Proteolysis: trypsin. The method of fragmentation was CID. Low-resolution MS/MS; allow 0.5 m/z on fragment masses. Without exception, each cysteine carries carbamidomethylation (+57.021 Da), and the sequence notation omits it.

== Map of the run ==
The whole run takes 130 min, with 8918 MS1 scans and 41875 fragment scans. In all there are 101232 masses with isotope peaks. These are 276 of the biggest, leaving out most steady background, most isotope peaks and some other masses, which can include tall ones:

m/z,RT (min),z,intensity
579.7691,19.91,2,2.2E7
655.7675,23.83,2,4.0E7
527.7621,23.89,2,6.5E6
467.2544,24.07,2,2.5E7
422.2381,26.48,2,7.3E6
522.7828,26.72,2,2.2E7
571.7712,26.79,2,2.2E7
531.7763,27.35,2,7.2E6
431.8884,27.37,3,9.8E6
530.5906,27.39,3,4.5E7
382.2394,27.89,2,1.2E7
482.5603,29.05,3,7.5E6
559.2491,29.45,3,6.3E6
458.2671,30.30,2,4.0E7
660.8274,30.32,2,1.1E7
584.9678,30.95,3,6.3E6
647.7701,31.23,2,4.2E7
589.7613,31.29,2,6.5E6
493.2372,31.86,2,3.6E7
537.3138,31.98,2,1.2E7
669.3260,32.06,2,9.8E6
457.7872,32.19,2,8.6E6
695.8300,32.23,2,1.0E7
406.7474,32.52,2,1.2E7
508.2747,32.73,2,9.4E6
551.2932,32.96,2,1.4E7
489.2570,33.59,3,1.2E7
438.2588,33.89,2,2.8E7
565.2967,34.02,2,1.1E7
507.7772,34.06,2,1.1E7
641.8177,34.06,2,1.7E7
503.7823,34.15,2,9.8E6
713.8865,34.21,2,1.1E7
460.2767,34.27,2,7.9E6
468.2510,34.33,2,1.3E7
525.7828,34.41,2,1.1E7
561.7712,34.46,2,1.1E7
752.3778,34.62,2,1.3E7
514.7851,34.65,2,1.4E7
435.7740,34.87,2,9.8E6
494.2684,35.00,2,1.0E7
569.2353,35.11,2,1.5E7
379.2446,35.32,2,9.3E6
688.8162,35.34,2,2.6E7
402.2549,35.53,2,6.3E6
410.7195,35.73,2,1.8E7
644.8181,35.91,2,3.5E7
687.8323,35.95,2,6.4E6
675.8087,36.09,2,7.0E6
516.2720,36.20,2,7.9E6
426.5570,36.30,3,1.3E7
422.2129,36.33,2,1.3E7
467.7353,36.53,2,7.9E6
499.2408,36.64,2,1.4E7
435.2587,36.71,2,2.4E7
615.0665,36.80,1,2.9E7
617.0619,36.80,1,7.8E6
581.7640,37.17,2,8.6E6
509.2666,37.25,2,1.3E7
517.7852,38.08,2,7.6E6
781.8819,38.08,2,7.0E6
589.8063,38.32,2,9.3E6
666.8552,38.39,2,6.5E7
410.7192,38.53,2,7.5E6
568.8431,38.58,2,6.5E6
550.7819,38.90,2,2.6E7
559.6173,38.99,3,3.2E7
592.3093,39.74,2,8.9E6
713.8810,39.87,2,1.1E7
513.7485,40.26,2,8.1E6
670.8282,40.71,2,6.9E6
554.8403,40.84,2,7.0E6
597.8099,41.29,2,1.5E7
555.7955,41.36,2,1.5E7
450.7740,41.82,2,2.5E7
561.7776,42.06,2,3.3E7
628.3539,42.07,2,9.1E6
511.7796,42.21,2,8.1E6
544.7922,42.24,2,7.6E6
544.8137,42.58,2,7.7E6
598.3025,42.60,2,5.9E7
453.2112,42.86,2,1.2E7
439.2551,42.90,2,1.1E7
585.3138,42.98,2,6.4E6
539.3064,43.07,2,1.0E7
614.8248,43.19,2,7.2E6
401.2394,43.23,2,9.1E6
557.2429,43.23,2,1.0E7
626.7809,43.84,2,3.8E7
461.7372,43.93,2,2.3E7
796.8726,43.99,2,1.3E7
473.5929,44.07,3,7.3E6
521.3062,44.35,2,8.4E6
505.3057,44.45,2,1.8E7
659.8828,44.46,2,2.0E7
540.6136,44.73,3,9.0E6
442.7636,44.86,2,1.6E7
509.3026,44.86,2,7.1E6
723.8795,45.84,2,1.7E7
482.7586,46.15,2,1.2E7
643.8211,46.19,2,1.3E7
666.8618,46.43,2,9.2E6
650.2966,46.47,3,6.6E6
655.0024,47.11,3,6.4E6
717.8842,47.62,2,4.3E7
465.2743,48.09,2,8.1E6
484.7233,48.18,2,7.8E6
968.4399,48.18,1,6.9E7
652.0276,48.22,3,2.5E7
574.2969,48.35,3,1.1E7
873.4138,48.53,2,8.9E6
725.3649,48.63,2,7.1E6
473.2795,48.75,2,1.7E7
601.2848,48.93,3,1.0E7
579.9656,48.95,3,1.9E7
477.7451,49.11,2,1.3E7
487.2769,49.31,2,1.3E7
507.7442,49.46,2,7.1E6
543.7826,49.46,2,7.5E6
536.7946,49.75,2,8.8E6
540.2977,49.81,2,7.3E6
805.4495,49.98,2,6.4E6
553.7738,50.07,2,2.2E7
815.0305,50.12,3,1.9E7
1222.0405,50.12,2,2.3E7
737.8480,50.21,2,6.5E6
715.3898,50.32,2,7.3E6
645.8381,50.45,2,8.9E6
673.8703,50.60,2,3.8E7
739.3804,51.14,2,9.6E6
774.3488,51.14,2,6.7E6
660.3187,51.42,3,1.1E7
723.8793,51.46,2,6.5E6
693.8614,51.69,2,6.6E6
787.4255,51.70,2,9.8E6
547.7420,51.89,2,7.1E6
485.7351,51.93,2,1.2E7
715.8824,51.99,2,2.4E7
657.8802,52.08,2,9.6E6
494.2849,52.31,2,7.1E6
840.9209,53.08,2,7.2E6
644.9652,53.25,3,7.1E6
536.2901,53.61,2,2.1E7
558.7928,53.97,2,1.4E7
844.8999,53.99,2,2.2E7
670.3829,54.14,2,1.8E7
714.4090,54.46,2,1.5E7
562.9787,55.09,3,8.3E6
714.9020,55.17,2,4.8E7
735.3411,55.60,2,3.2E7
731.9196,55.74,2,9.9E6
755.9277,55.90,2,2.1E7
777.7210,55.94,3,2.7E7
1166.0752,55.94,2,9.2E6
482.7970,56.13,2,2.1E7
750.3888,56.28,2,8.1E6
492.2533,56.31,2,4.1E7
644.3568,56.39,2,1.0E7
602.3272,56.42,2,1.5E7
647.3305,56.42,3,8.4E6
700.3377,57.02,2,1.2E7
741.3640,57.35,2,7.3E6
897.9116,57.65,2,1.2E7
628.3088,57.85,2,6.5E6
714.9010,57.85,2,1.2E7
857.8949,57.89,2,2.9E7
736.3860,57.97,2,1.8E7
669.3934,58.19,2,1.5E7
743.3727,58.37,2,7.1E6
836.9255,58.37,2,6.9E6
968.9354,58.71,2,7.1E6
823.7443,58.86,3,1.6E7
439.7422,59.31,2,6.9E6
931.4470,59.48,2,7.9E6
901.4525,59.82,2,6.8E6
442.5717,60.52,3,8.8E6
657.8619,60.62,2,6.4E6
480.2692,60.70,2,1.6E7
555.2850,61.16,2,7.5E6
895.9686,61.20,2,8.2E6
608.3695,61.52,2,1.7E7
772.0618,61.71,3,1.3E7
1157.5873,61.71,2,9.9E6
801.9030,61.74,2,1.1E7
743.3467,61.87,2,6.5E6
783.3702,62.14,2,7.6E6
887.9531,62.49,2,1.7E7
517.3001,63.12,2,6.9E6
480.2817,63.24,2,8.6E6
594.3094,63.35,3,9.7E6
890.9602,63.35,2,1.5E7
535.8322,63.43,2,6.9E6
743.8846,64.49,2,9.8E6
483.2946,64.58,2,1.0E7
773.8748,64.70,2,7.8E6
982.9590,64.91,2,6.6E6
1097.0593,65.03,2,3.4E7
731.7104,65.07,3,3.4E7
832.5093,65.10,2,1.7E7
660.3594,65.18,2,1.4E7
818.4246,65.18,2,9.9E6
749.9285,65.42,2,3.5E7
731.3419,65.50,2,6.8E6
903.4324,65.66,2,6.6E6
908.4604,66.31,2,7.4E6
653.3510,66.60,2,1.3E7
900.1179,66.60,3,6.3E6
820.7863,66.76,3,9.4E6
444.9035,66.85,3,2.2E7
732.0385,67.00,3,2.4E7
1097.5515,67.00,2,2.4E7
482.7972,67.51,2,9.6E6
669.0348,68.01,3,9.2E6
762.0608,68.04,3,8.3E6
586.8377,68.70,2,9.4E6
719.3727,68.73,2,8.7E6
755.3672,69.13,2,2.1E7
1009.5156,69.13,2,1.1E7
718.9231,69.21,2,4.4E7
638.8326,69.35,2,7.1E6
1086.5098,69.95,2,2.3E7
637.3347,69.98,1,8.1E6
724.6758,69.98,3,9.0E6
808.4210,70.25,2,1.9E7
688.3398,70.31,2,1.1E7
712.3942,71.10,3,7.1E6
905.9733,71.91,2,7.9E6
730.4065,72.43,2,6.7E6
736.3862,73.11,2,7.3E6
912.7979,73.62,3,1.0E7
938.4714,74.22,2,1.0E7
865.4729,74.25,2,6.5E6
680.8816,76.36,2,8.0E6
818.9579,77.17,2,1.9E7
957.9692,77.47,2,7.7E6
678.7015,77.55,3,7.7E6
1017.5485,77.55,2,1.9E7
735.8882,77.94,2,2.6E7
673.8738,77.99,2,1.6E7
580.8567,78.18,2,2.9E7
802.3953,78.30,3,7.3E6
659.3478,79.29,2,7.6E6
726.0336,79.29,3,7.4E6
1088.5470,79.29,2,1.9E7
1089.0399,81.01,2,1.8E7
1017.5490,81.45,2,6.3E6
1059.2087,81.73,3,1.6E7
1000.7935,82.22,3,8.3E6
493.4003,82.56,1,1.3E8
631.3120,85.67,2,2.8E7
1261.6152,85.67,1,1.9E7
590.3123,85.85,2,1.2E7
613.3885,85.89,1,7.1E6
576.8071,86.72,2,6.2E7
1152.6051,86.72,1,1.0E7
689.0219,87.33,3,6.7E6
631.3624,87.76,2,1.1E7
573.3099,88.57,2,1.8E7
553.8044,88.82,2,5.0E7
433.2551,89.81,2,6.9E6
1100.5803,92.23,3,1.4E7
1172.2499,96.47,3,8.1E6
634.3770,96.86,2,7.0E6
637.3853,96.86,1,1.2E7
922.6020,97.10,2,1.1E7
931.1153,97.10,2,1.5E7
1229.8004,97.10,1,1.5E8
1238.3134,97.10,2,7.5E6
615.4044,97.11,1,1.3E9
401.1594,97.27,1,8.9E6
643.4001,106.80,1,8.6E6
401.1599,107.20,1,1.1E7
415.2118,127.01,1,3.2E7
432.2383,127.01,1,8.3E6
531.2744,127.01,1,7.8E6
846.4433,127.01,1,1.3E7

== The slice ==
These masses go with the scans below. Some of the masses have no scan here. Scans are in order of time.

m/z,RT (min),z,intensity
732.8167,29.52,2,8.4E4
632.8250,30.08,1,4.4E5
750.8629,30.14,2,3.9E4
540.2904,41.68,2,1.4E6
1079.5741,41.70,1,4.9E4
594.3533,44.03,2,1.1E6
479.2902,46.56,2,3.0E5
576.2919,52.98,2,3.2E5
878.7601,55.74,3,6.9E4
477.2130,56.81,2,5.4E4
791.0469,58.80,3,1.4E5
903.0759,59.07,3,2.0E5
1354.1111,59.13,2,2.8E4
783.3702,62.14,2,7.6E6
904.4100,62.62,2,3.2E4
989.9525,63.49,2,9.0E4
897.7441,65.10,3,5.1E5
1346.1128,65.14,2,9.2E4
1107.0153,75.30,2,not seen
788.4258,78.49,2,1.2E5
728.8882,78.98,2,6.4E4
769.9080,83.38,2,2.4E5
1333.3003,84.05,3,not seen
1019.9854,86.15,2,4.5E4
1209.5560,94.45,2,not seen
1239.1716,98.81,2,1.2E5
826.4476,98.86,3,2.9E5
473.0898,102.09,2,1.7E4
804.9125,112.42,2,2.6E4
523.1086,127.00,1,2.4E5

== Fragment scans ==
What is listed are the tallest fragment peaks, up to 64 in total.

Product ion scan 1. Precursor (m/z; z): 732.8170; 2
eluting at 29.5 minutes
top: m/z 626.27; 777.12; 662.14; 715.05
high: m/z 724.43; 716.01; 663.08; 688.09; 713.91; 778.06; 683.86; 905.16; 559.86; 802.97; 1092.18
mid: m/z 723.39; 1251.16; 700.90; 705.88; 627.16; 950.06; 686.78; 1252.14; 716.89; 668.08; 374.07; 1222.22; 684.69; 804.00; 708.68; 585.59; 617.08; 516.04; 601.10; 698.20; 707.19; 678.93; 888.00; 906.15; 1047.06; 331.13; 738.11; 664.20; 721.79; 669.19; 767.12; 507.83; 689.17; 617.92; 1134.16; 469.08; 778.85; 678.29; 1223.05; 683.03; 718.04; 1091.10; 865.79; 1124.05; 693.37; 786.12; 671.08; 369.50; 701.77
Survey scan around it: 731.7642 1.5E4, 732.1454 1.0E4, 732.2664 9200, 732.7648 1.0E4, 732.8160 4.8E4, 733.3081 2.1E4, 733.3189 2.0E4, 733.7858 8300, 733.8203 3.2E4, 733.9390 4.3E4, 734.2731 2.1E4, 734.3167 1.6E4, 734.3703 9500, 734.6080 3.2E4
Peptide matches:
#1 VNCWQDPM(+15.99)SPSK (99%)
Fragment ions: 331.13 -> y3, 662.14 -> y6, 777.12 -> y7, 905.16 -> y8, 1251.16 -> y10, 626.27 -> y10^2, 683.03 -> y11^2, 374.07 -> b3, 559.86 -> b4, 688.09 -> b5, 1134.16 -> b9, 671.08 -> b5-17, 786.12 -> b6-17, 724.43 -> precursor-17^2, 663.08 -> y6+i, 689.17 -> b5+i, 778.06 -> y7+i, 906.15 -> y8+i, 1252.14 -> y10+i

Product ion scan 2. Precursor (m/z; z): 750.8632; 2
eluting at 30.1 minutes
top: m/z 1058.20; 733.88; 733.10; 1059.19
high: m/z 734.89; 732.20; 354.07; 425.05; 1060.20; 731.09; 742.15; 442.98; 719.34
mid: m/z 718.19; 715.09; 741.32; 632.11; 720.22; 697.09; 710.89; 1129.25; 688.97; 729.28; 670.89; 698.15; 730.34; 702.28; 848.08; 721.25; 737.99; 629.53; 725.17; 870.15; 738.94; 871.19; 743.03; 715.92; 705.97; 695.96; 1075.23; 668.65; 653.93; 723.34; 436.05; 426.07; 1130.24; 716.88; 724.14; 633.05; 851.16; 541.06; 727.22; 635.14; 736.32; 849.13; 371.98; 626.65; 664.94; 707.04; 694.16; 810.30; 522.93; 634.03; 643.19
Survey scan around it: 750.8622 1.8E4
Peptide matches:
#1 ENQAPIDTPVSSDK (98%)
Fragment ions: 436.05 -> y4, 632.11 -> y6, 733.10 -> y7, 848.08 -> y8, 1058.20 -> y10, 1129.25 -> y11, 371.98 -> b3, 442.98 -> b4, 715.09 -> y7-18, 522.93 -> b5-17, 635.14 -> b6-18, 851.16 -> b8-18, 425.05 -> y8^2 or b4-18, 633.05 -> y6+i, 715.92 -> y7-18+i, 849.13 -> y8+i, 1059.19 -> y10+i, 1130.24 -> y11+i

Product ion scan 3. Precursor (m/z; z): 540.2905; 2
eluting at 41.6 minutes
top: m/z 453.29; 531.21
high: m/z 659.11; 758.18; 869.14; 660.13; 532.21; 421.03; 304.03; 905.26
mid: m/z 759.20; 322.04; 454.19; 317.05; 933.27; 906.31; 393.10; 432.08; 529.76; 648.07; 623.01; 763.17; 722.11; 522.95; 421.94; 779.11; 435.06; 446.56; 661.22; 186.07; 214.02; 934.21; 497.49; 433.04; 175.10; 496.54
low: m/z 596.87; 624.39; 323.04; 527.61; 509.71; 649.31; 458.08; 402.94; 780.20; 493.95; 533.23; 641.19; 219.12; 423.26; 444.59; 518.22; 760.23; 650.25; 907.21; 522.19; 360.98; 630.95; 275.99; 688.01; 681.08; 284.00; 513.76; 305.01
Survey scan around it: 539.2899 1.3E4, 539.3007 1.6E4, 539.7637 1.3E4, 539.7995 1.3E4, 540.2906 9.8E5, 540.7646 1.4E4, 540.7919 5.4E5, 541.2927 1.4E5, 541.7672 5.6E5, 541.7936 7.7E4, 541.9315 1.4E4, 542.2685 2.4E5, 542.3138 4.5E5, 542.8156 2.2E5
Peptide matches:
#1 SSFVQVDGIK (99%)
Fragment ions: 317.05 -> y3, 432.08 -> y4, 659.11 -> y6, 758.18 -> y7, 905.26 -> y8, 453.29 -> y8^2, 322.04 -> b3, 421.03 -> b4, 648.07 -> b6, 763.17 -> b7, 933.27 -> b9, 641.19 -> y6-18, 304.03 -> b3-18, 402.94 -> b4-18, 393.10 -> a4, 421.94 -> b4+i, 660.13 -> y6+i, 759.20 -> y7+i, 906.31 -> y8+i, 934.21 -> b9+i

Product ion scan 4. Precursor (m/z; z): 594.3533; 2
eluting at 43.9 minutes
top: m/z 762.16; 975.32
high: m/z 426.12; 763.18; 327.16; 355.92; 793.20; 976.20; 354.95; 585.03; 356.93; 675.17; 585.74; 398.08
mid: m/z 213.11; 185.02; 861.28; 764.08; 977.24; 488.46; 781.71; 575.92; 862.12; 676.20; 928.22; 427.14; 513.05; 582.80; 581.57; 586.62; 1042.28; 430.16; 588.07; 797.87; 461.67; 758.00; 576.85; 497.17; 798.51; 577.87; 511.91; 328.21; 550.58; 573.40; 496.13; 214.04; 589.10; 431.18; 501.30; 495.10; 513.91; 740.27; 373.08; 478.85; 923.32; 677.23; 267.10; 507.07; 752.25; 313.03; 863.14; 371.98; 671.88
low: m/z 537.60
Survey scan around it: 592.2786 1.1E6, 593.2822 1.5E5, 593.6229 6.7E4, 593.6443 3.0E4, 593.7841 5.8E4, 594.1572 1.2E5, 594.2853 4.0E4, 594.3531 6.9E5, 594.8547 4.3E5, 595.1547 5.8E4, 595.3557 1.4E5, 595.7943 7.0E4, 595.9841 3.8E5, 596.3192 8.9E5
Peptide matches:
#1 IVNVSSSAGLLK (99%)
Fragment ions: 373.08 -> y3, 430.16 -> y4, 501.30 -> y5, 588.07 -> y6, 675.17 -> y7, 762.16 -> y8, 861.28 -> y9, 975.32 -> y10, 537.60 -> y11^2, 213.11 -> b2, 327.16 -> b3, 426.12 -> b4, 513.05 -> b5, 928.22 -> b10, 354.95 -> y3-18, 495.10 -> b5-18, 496.13 -> b5-17, 740.27 -> b8-18, 185.02 -> a2, 398.08 -> a4, 585.03 -> precursor-18^2, 427.14 -> b4+i, 513.91 -> b5+i, 676.20 -> y7+i, 763.18 -> y8+i, 976.20 -> y10+i

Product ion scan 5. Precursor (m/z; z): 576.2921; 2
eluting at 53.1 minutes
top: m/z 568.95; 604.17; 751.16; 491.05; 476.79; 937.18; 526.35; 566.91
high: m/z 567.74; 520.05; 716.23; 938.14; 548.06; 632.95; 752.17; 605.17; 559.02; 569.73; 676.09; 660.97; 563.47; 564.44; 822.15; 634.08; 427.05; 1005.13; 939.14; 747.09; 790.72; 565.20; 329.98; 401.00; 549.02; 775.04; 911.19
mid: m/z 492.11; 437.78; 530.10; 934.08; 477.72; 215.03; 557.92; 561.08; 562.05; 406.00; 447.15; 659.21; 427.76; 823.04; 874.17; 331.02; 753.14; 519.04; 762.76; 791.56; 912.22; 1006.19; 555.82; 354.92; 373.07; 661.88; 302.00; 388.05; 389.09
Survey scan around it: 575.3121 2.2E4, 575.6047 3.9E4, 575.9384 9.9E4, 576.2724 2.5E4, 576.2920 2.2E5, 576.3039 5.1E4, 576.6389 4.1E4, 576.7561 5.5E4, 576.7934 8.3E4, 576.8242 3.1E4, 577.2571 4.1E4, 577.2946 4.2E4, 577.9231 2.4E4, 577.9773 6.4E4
Peptide matches:
#1 VDDAFLCIAK (99%)
Fragment ions: 491.05 -> y4, 604.17 -> y5, 751.16 -> y6, 822.15 -> y7, 937.18 -> y8, 215.03 -> b2, 329.98 -> b3, 401.00 -> b4, 548.06 -> b5, 660.97 -> b6, 934.08 -> b8, 1005.13 -> b9, 530.10 -> b5-18, 302.00 -> a3, 373.07 -> a4, 566.91 -> precursor-18^2, 492.11 -> y4+i, 605.17 -> y5+i, 661.88 -> b6+i, 752.17 -> y6+i, 823.04 -> y7+i, 938.14 -> y8+i, 1006.19 -> b9+i

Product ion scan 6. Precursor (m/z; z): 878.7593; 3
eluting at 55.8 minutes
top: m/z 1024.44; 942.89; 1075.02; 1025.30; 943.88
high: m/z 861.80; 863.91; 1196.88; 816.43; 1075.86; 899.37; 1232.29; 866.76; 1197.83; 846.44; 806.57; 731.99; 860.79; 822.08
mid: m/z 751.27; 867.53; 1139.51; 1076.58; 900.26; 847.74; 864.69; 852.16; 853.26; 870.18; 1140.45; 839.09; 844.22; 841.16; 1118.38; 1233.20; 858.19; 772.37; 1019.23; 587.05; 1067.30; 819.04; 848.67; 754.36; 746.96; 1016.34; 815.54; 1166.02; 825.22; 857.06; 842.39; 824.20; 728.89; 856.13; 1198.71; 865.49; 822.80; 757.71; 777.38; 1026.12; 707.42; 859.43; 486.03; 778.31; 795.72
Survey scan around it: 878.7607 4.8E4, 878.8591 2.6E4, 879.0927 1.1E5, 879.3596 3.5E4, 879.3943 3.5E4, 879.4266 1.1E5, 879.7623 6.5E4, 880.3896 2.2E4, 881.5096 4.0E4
Peptide matches:
#1 GLADETYSADGVALVQISGTSSHNNK (90%)
Fragment ions: 806.57 -> y16^2, 863.91 -> y17^2, 899.37 -> y18^2, 942.89 -> y19^2, 1024.44 -> y20^2, 1075.02 -> y21^2, 1139.51 -> y22^2, 1196.88 -> y23^2, 1232.29 -> y24^2, 731.99 -> b15^2, 486.03 -> b5 or y14^3

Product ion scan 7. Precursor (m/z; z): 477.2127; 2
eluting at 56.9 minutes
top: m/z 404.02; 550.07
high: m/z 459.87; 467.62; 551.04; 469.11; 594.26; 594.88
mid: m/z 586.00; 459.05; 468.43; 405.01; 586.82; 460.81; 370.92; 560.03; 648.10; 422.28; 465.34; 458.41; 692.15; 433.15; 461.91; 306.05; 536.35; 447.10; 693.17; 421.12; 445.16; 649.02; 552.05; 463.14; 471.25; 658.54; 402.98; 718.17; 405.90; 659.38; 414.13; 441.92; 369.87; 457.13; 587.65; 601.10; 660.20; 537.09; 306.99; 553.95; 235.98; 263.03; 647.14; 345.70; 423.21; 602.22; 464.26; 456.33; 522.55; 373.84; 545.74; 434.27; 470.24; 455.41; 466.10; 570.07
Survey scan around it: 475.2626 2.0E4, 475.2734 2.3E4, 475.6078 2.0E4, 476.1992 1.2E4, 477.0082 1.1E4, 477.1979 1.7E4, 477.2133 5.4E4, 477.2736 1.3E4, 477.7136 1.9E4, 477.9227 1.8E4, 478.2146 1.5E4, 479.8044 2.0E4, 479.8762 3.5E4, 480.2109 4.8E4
Peptide matches:
#1 SFAPFPAGC (90%)
Fragment ions: 235.98 -> y2, 306.99 -> y3, 404.02 -> y4, 551.04 -> y5, 648.10 -> y6, 306.05 -> b3, 402.98 -> b4, 550.07 -> b5, 647.14 -> b6, 718.17 -> b7, 469.11 -> precursor-17^2, 405.01 -> y4+i, 552.05 -> y5+i

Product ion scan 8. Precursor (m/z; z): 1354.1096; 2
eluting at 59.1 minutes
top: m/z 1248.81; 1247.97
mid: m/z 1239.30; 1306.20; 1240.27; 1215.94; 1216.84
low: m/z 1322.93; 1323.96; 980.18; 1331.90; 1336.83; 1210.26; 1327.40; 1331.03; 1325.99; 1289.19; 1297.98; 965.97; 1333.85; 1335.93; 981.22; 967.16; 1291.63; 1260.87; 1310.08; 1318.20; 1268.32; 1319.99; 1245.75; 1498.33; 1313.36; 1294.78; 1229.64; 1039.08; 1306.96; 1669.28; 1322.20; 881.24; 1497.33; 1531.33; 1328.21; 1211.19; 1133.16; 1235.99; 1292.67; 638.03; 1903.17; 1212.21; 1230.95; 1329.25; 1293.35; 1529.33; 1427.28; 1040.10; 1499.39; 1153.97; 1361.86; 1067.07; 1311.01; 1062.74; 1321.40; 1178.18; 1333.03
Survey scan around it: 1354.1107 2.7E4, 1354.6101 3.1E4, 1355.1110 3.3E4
Peptide matches:
#1 VIPGFM(+15.99)CQGGDFTAGNGTGGESIYGAK (90%)
Fragment ions: 1247.97 -> y25^2, 1239.30 -> y25-18^2

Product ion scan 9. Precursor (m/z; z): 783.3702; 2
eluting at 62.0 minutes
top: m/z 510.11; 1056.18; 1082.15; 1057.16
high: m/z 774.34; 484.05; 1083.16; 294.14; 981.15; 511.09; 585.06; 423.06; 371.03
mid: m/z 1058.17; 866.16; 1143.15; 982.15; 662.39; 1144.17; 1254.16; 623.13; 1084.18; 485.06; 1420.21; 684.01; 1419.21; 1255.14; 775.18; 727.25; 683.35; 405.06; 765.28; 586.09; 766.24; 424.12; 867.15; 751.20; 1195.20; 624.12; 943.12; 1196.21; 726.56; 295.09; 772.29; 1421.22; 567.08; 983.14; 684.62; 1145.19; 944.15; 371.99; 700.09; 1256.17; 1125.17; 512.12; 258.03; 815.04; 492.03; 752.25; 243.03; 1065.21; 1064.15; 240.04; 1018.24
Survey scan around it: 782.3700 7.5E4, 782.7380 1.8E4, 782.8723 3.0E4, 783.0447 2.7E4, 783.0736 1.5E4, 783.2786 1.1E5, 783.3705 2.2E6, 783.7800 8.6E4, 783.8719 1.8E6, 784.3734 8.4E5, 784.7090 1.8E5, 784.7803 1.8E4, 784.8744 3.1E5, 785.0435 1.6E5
Peptide matches:
#1 (+42.01)-AEQLTDDQISEFK (99%)
Fragment ions: 294.14 -> y2, 423.06 -> y3, 510.11 -> y4, 623.13 -> y5, 751.20 -> y6, 866.16 -> y7, 981.15 -> y8, 1082.15 -> y9, 1195.20 -> y10, 662.39 -> y11^2, 726.56 -> y12^2, 243.03 -> b2, 371.03 -> b3, 484.05 -> b4, 585.06 -> b5, 700.09 -> b6, 815.04 -> b7, 943.12 -> b8, 1056.18 -> b9, 1143.15 -> b10, 1419.21 -> b12, 405.06 -> y3-18, 492.03 -> y4-18, 1064.15 -> y9-18, 1065.21 -> y9-17, 567.08 -> b5-18, 1125.17 -> b10-18, 774.34 -> precursor-18^2, 371.99 -> b3+i, 424.12 -> y3+i, 485.06 -> b4+i, 511.09 -> y4+i, 586.09 -> b5+i, 752.25 -> y6+i, 867.15 -> y7+i, 944.15 -> b8+i, 982.15 -> y8+i, 1057.16 -> b9+i, 1083.16 -> y9+i, 1144.17 -> b10+i, 1196.21 -> y10+i, 1420.21 -> b12+i

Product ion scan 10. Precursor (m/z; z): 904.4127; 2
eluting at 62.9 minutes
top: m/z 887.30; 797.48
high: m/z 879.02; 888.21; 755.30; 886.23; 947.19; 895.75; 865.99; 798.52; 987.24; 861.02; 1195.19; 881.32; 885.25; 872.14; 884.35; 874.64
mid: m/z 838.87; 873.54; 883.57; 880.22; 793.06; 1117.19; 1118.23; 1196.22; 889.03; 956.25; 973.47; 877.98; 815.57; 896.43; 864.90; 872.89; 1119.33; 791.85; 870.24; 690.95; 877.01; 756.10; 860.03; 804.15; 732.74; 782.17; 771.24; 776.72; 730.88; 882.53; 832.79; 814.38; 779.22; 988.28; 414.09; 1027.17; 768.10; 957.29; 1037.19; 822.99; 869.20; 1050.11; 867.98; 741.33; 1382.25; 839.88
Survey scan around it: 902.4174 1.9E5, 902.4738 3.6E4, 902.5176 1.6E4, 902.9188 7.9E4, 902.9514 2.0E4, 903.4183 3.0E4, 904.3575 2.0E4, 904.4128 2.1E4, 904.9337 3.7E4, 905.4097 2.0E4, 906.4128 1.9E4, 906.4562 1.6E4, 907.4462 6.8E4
Peptide matches:
#1 DDM(+15.99)DVVAVNDPFIDAR (60%)
#2 none of these (40%)
Fragment ions: 947.19 -> y8, 1117.19 -> y10, 690.95 -> b6, 861.02 -> b8

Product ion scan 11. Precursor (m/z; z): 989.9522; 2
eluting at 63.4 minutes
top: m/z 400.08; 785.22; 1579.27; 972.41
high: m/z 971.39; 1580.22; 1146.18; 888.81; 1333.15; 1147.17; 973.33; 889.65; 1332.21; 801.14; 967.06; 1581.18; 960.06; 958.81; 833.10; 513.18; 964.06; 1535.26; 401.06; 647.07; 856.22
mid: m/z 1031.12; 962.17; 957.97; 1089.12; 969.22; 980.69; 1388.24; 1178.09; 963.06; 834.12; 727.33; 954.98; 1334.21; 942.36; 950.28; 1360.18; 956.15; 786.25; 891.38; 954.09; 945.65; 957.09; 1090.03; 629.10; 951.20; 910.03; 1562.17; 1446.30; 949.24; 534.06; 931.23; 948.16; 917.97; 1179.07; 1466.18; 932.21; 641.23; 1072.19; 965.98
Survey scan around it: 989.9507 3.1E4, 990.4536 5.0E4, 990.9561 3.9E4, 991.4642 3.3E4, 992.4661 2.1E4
Peptide matches:
#1 DSPYALWDTECQLPQR (99%)
Fragment ions: 400.08 -> y3, 513.18 -> y4, 641.23 -> y5, 801.14 -> y6, 1146.18 -> y9, 1332.21 -> y10, 888.81 -> y14^2, 534.06 -> b5, 647.07 -> b6, 833.10 -> b7, 948.16 -> b8, 1178.09 -> b10, 1466.18 -> b12, 1579.27 -> b13, 629.10 -> b6-18, 1031.12 -> y8 or b9-18, 980.69 -> precursor-18^2, 401.06 -> y3+i, 834.12 -> b7+i, 1147.17 -> y9+i, 1179.07 -> b10+i, 1580.22 -> b13+i

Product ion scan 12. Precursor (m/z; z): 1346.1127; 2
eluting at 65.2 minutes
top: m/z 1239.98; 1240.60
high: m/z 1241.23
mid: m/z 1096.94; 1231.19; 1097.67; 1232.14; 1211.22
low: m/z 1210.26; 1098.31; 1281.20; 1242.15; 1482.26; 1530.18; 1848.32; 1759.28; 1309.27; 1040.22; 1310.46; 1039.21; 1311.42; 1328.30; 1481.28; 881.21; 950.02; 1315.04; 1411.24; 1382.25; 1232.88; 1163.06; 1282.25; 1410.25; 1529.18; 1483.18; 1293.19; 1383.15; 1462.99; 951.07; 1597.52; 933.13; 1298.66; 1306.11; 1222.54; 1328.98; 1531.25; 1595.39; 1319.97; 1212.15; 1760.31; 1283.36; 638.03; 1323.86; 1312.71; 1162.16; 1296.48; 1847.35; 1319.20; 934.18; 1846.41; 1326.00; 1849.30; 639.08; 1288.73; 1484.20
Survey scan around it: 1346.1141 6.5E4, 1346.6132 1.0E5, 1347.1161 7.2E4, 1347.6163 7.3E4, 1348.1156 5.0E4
Peptide matches:
#1 VIPGFMCQGGDFTAGNGTGGESIYGAK (90%)
Fragment ions: 881.21 -> y9, 1039.21 -> y11, 1210.26 -> y13, 1163.06 -> y23^2, 1239.98 -> y25^2, 1309.27 -> b12, 1410.25 -> b13, 1481.28 -> b14, 1231.19 -> y25-18^2 or y25-17^2, 1310.46 -> b12+i, 1411.24 -> b13+i

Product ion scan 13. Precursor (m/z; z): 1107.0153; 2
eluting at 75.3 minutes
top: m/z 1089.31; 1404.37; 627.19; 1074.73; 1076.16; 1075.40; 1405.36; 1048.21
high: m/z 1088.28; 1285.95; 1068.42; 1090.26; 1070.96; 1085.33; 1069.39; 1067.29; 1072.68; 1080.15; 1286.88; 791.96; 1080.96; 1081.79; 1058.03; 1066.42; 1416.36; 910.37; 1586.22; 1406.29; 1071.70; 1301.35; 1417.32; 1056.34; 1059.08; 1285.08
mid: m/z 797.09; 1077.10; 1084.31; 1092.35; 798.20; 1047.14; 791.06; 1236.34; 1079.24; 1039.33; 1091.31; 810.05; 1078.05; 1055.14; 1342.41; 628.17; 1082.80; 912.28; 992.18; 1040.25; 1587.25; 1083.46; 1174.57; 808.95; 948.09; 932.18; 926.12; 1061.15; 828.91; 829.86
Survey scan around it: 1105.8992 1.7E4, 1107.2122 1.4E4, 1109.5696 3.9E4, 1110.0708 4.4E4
Peptide matches:
#1 FNSGCGWPAFYEGLPGAINR (90%)
Fragment ions: 627.19 -> y6, 797.09 -> y8, 926.12 -> y9, 1089.31 -> y10, 1236.34 -> y11, 1404.37 -> y13, 808.95 -> b7, 1416.36 -> b12, 791.06 -> b7-18, 628.17 -> y6+i, 1090.26 -> y10+i, 1405.36 -> y13+i, 1417.32 -> b12+i

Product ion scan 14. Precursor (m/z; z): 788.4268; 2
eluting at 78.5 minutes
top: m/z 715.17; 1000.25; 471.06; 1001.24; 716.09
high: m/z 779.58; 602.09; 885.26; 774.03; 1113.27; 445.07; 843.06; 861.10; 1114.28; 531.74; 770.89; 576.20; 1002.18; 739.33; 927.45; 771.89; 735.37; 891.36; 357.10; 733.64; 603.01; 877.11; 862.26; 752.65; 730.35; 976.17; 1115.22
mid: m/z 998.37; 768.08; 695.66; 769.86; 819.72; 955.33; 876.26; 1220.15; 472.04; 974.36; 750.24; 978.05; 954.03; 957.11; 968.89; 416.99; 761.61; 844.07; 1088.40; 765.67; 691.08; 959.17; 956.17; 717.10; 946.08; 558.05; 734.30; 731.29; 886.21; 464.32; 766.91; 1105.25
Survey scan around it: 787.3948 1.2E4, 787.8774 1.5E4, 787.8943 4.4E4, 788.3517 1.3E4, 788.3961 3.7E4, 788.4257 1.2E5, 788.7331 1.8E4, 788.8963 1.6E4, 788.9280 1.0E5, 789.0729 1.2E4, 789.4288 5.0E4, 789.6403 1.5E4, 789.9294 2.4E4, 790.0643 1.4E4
Peptide matches:
#1 EYGLIDGIIMNPLK (99%)
Fragment ions: 357.10 -> y3, 471.06 -> y4, 602.09 -> y5, 715.17 -> y6, 885.26 -> y8, 1000.25 -> y9, 1113.27 -> y10, 576.20 -> b5, 691.08 -> b6, 861.10 -> b8, 974.36 -> b9, 1105.25 -> b10, 445.07 -> b4-18, 558.05 -> b5-18, 779.58 -> precursor-18^2, 472.04 -> y4+i, 862.26 -> b8+i, 886.21 -> y8+i

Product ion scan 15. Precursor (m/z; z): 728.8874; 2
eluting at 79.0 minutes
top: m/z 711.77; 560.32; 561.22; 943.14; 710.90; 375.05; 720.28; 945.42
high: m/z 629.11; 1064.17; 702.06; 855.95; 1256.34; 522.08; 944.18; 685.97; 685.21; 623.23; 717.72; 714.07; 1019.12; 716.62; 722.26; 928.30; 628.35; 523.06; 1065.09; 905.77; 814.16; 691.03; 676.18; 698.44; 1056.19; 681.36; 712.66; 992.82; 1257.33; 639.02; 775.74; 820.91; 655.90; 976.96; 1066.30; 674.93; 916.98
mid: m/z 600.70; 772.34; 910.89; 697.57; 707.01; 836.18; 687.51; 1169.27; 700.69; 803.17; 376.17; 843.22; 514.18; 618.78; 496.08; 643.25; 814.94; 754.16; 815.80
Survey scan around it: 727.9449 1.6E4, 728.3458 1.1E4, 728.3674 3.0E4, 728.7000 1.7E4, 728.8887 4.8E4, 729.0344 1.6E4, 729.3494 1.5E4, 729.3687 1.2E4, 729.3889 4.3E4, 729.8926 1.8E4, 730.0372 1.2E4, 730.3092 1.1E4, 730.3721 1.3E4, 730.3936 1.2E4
Peptide matches:
#1 TVSLLEEYFSIR (99%)
Fragment ions: 375.05 -> y3, 522.08 -> y4, 685.21 -> y5, 814.16 -> y6, 943.14 -> y7, 1256.34 -> y10, 514.18 -> b5, 643.25 -> b6, 772.34 -> b7, 496.08 -> b5-18, 754.16 -> b7-18, 1169.27 -> b10 or y9, 376.17 -> y3+i, 944.18 -> y7+i, 1257.33 -> y10+i

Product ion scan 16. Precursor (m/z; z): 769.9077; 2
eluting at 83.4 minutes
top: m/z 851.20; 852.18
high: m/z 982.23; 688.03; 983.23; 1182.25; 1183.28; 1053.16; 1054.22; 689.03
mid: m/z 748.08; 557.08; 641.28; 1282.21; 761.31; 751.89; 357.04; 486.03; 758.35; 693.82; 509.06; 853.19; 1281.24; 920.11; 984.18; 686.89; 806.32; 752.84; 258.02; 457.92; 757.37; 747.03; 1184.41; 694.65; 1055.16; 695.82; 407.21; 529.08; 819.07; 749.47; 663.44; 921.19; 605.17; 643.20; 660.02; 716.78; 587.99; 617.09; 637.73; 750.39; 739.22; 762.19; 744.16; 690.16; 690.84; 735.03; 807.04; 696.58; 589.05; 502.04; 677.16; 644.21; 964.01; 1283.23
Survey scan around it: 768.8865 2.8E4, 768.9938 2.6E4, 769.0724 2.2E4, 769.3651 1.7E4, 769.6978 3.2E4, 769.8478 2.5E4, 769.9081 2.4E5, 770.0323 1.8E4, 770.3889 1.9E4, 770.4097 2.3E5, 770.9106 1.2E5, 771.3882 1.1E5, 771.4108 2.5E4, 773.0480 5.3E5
Peptide matches:
#1 WAVEAMPTFVFLK (99%)
Fragment ions: 407.21 -> y3, 851.20 -> y7, 982.23 -> y8, 1053.16 -> y9, 1182.25 -> y10, 1281.24 -> y11, 641.28 -> y11^2, 258.02 -> b2, 357.04 -> b3, 486.03 -> b4, 557.08 -> b5, 688.03 -> b6, 457.92 -> a4, 529.08 -> a5, 660.02 -> a6, 852.18 -> y7+i, 983.23 -> y8+i, 1183.28 -> y10+i

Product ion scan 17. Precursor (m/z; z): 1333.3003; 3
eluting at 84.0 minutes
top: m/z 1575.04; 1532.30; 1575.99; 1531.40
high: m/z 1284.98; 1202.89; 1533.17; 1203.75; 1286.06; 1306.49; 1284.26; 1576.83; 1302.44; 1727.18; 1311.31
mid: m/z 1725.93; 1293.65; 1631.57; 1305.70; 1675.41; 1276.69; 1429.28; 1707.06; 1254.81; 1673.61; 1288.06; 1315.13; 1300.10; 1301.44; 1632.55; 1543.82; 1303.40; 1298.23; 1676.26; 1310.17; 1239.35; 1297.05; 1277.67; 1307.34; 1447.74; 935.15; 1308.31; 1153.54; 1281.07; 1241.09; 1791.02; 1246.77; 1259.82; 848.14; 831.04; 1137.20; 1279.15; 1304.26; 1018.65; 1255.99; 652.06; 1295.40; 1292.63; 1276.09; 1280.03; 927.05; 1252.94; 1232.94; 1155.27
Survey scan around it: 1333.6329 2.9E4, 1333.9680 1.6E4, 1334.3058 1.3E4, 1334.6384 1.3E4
Peptide matches:
#1 AAFQETSLSPANLVYPLFIHEGEEDTPIGAM(+15.99)PGCYR via the M+1 peak (90%)
Fragment ions: 652.06 -> y5, 1202.89 -> y21^2, 1284.98 -> y22^2, 1447.74 -> y25^2, 1531.40 -> y27^2, 1575.04 -> y28^2, 1675.41 -> y30^2, 1725.93 -> y31^2, 1673.61 -> b31^2

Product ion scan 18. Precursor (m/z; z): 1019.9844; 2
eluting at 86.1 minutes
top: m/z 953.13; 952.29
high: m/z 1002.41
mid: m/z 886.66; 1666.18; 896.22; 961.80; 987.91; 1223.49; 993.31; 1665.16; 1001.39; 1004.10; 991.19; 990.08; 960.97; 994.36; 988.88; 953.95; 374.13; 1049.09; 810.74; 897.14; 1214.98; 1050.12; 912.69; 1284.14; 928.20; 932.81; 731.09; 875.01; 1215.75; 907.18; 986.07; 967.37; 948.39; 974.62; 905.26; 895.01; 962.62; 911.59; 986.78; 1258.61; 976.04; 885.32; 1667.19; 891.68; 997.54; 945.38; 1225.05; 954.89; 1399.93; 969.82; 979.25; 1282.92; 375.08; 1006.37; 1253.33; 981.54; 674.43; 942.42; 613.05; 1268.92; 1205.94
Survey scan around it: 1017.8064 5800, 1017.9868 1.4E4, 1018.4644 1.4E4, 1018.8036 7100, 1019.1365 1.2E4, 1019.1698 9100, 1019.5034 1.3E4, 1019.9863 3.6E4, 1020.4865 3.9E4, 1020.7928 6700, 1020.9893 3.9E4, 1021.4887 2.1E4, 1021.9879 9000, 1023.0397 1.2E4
Peptide matches:
#1 FLLPAM(+15.99)WDPQSSACSTLV (90%)
Fragment ions: 952.29 -> y9, 1049.09 -> y10, 374.13 -> b3, 990.08 -> b8, 1050.12 -> y10+i

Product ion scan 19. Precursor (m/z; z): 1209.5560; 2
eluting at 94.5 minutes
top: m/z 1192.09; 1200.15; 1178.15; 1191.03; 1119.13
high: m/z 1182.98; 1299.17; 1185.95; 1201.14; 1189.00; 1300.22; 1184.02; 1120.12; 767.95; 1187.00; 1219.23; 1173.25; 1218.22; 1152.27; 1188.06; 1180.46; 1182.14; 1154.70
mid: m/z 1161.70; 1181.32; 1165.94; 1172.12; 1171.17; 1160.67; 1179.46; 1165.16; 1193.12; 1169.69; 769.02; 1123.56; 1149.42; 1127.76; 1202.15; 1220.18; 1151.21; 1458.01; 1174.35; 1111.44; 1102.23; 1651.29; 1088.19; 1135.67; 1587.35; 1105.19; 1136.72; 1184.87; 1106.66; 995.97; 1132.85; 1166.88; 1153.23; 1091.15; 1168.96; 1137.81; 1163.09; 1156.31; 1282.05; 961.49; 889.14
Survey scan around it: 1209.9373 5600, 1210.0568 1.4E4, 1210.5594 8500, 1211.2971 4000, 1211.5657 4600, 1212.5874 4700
Peptide matches: no reliable match

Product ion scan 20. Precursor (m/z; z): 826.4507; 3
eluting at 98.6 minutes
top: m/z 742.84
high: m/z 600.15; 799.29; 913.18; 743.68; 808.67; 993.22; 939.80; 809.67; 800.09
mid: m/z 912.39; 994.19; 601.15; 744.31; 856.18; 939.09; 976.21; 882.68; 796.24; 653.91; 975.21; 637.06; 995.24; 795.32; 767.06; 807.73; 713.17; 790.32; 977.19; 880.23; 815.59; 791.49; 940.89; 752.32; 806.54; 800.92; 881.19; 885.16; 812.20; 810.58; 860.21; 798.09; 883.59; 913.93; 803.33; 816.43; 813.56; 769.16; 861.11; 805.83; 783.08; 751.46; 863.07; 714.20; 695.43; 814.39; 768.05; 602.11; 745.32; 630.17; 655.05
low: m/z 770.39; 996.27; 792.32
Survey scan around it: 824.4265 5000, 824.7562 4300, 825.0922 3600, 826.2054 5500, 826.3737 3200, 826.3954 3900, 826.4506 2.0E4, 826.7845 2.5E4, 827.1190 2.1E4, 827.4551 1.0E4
Peptide matches:
#1 GYNYGVILIPEGLIDFIPEVQK (90%)
Fragment ions: 600.15 -> y5, 713.17 -> y6, 860.21 -> y7, 975.21 -> y8, 742.84 -> y13^2, 799.29 -> y14^2, 912.39 -> y16^2, 653.91 -> b6, 767.06 -> b7, 880.23 -> b8, 993.22 -> b9, 882.68 -> b16^2, 976.21 -> b9-17, 601.15 -> y5+i, 655.05 -> b6+i, 714.20 -> y6+i, 768.05 -> b7+i, 977.19 -> b9-17+i, 994.19 -> b9+i

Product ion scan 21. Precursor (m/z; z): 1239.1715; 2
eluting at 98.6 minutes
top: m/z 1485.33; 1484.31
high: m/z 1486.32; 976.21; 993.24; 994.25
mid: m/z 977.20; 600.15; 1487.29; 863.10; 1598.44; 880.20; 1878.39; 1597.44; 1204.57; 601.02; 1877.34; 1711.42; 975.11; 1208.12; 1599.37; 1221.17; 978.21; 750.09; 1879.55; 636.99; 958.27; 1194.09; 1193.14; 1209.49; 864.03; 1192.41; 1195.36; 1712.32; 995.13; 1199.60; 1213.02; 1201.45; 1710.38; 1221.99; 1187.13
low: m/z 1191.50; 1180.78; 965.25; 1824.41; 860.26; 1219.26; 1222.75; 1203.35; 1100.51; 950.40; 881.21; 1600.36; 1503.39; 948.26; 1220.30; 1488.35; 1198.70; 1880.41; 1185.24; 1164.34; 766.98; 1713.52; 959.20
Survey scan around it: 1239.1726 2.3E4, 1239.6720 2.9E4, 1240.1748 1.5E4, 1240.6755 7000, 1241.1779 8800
The same neutral mass as scan 20, in a different charge state and at about the same time. Shared peaks include scan 20's b7, b8, b9, y5 and y7.
Peptide matches:
#1 GYNYGVILIPEGLIDFIPEVQK (90%)
Fragment ions: 600.15 -> y5, 860.26 -> y7, 1484.31 -> y13, 1597.44 -> y14, 766.98 -> b7, 880.20 -> b8, 993.24 -> b9, 1219.26 -> b11, 958.27 -> y8-17, 636.99 -> b6-17, 750.09 -> b7-17, 863.10 -> b8-17, 976.21 -> b9-17, 965.25 -> a9, 975.11 -> y8 or b9-18, 864.03 -> b8-17+i, 881.21 -> b8+i, 959.20 -> y8-17+i, 977.20 -> b9-17+i, 994.25 -> b9+i, 1220.30 -> b11+i, 1598.44 -> y14+i

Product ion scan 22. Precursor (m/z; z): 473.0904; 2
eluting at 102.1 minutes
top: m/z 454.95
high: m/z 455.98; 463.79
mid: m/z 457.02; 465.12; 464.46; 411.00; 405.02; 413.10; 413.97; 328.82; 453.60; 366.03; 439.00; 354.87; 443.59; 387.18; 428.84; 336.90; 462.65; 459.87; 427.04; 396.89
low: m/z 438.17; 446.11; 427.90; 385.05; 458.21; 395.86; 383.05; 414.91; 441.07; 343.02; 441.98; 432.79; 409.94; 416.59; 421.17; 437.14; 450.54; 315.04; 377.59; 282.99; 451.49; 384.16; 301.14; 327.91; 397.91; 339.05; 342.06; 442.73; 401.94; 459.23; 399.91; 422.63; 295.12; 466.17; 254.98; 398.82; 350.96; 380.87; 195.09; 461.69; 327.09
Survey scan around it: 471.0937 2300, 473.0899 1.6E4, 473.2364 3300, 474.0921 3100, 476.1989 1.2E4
Peptide matches: unknown

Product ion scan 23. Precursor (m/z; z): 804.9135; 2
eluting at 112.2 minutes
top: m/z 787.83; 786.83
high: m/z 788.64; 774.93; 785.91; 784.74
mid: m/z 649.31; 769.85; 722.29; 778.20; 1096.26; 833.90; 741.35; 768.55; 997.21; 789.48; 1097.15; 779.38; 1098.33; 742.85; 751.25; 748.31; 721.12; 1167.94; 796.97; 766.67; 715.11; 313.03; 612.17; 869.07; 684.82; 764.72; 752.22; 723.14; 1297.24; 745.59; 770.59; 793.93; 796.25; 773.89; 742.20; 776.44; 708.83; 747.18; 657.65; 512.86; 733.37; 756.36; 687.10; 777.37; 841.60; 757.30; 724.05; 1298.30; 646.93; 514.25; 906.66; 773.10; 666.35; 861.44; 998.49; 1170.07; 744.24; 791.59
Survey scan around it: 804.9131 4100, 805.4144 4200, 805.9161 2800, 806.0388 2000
Peptide matches:
#1 AALIADEIAEVAEFF (80%)
#2 none of these (20%)
Fragment ions: 313.03 -> y2, 512.86 -> y4, 612.17 -> y5, 997.21 -> b10, 1096.26 -> b11, 1097.15 -> b11+i

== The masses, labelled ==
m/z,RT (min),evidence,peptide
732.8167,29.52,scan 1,VNCWQDPM(+15.99)SPSK
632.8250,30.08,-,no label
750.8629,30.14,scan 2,ENQAPIDTPVSSDK
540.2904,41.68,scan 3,SSFVQVDGIK
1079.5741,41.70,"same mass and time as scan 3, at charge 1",SSFVQVDGIK
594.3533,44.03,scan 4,IVNVSSSAGLLK
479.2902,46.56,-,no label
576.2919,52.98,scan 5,VDDAFLCIAK
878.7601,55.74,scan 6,GLADETYSADGVALVQISGTSSHNNK
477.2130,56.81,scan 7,SFAPFPAGC
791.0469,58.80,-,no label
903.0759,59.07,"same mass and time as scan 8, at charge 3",VIPGFM(+15.99)CQGGDFTAGNGTGGESIYGAK
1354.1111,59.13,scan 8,VIPGFM(+15.99)CQGGDFTAGNGTGGESIYGAK
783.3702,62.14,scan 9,(+42.01)-AEQLTDDQISEFK
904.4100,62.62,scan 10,DDM(+15.99)DVVAVNDPFIDAR (uncertain)
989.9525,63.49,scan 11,DSPYALWDTECQLPQR
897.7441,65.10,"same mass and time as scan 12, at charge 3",VIPGFMCQGGDFTAGNGTGGESIYGAK
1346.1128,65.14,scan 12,VIPGFMCQGGDFTAGNGTGGESIYGAK
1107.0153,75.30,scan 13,FNSGCGWPAFYEGLPGAINR
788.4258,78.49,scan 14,EYGLIDGIIMNPLK
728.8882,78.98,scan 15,TVSLLEEYFSIR
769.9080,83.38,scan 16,WAVEAMPTFVFLK
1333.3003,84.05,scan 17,AAFQETSLSPANLVYPLFIHEGEEDTPIGAM(+15.99)PGCYR via the M+1 peak
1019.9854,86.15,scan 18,FLLPAM(+15.99)WDPQSSACSTLV
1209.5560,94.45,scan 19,no label
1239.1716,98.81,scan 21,GYNYGVILIPEGLIDFIPEVQK
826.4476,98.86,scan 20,GYNYGVILIPEGLIDFIPEVQK
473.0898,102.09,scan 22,no label
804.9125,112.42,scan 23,AALIADEIAEVAEFF (uncertain)
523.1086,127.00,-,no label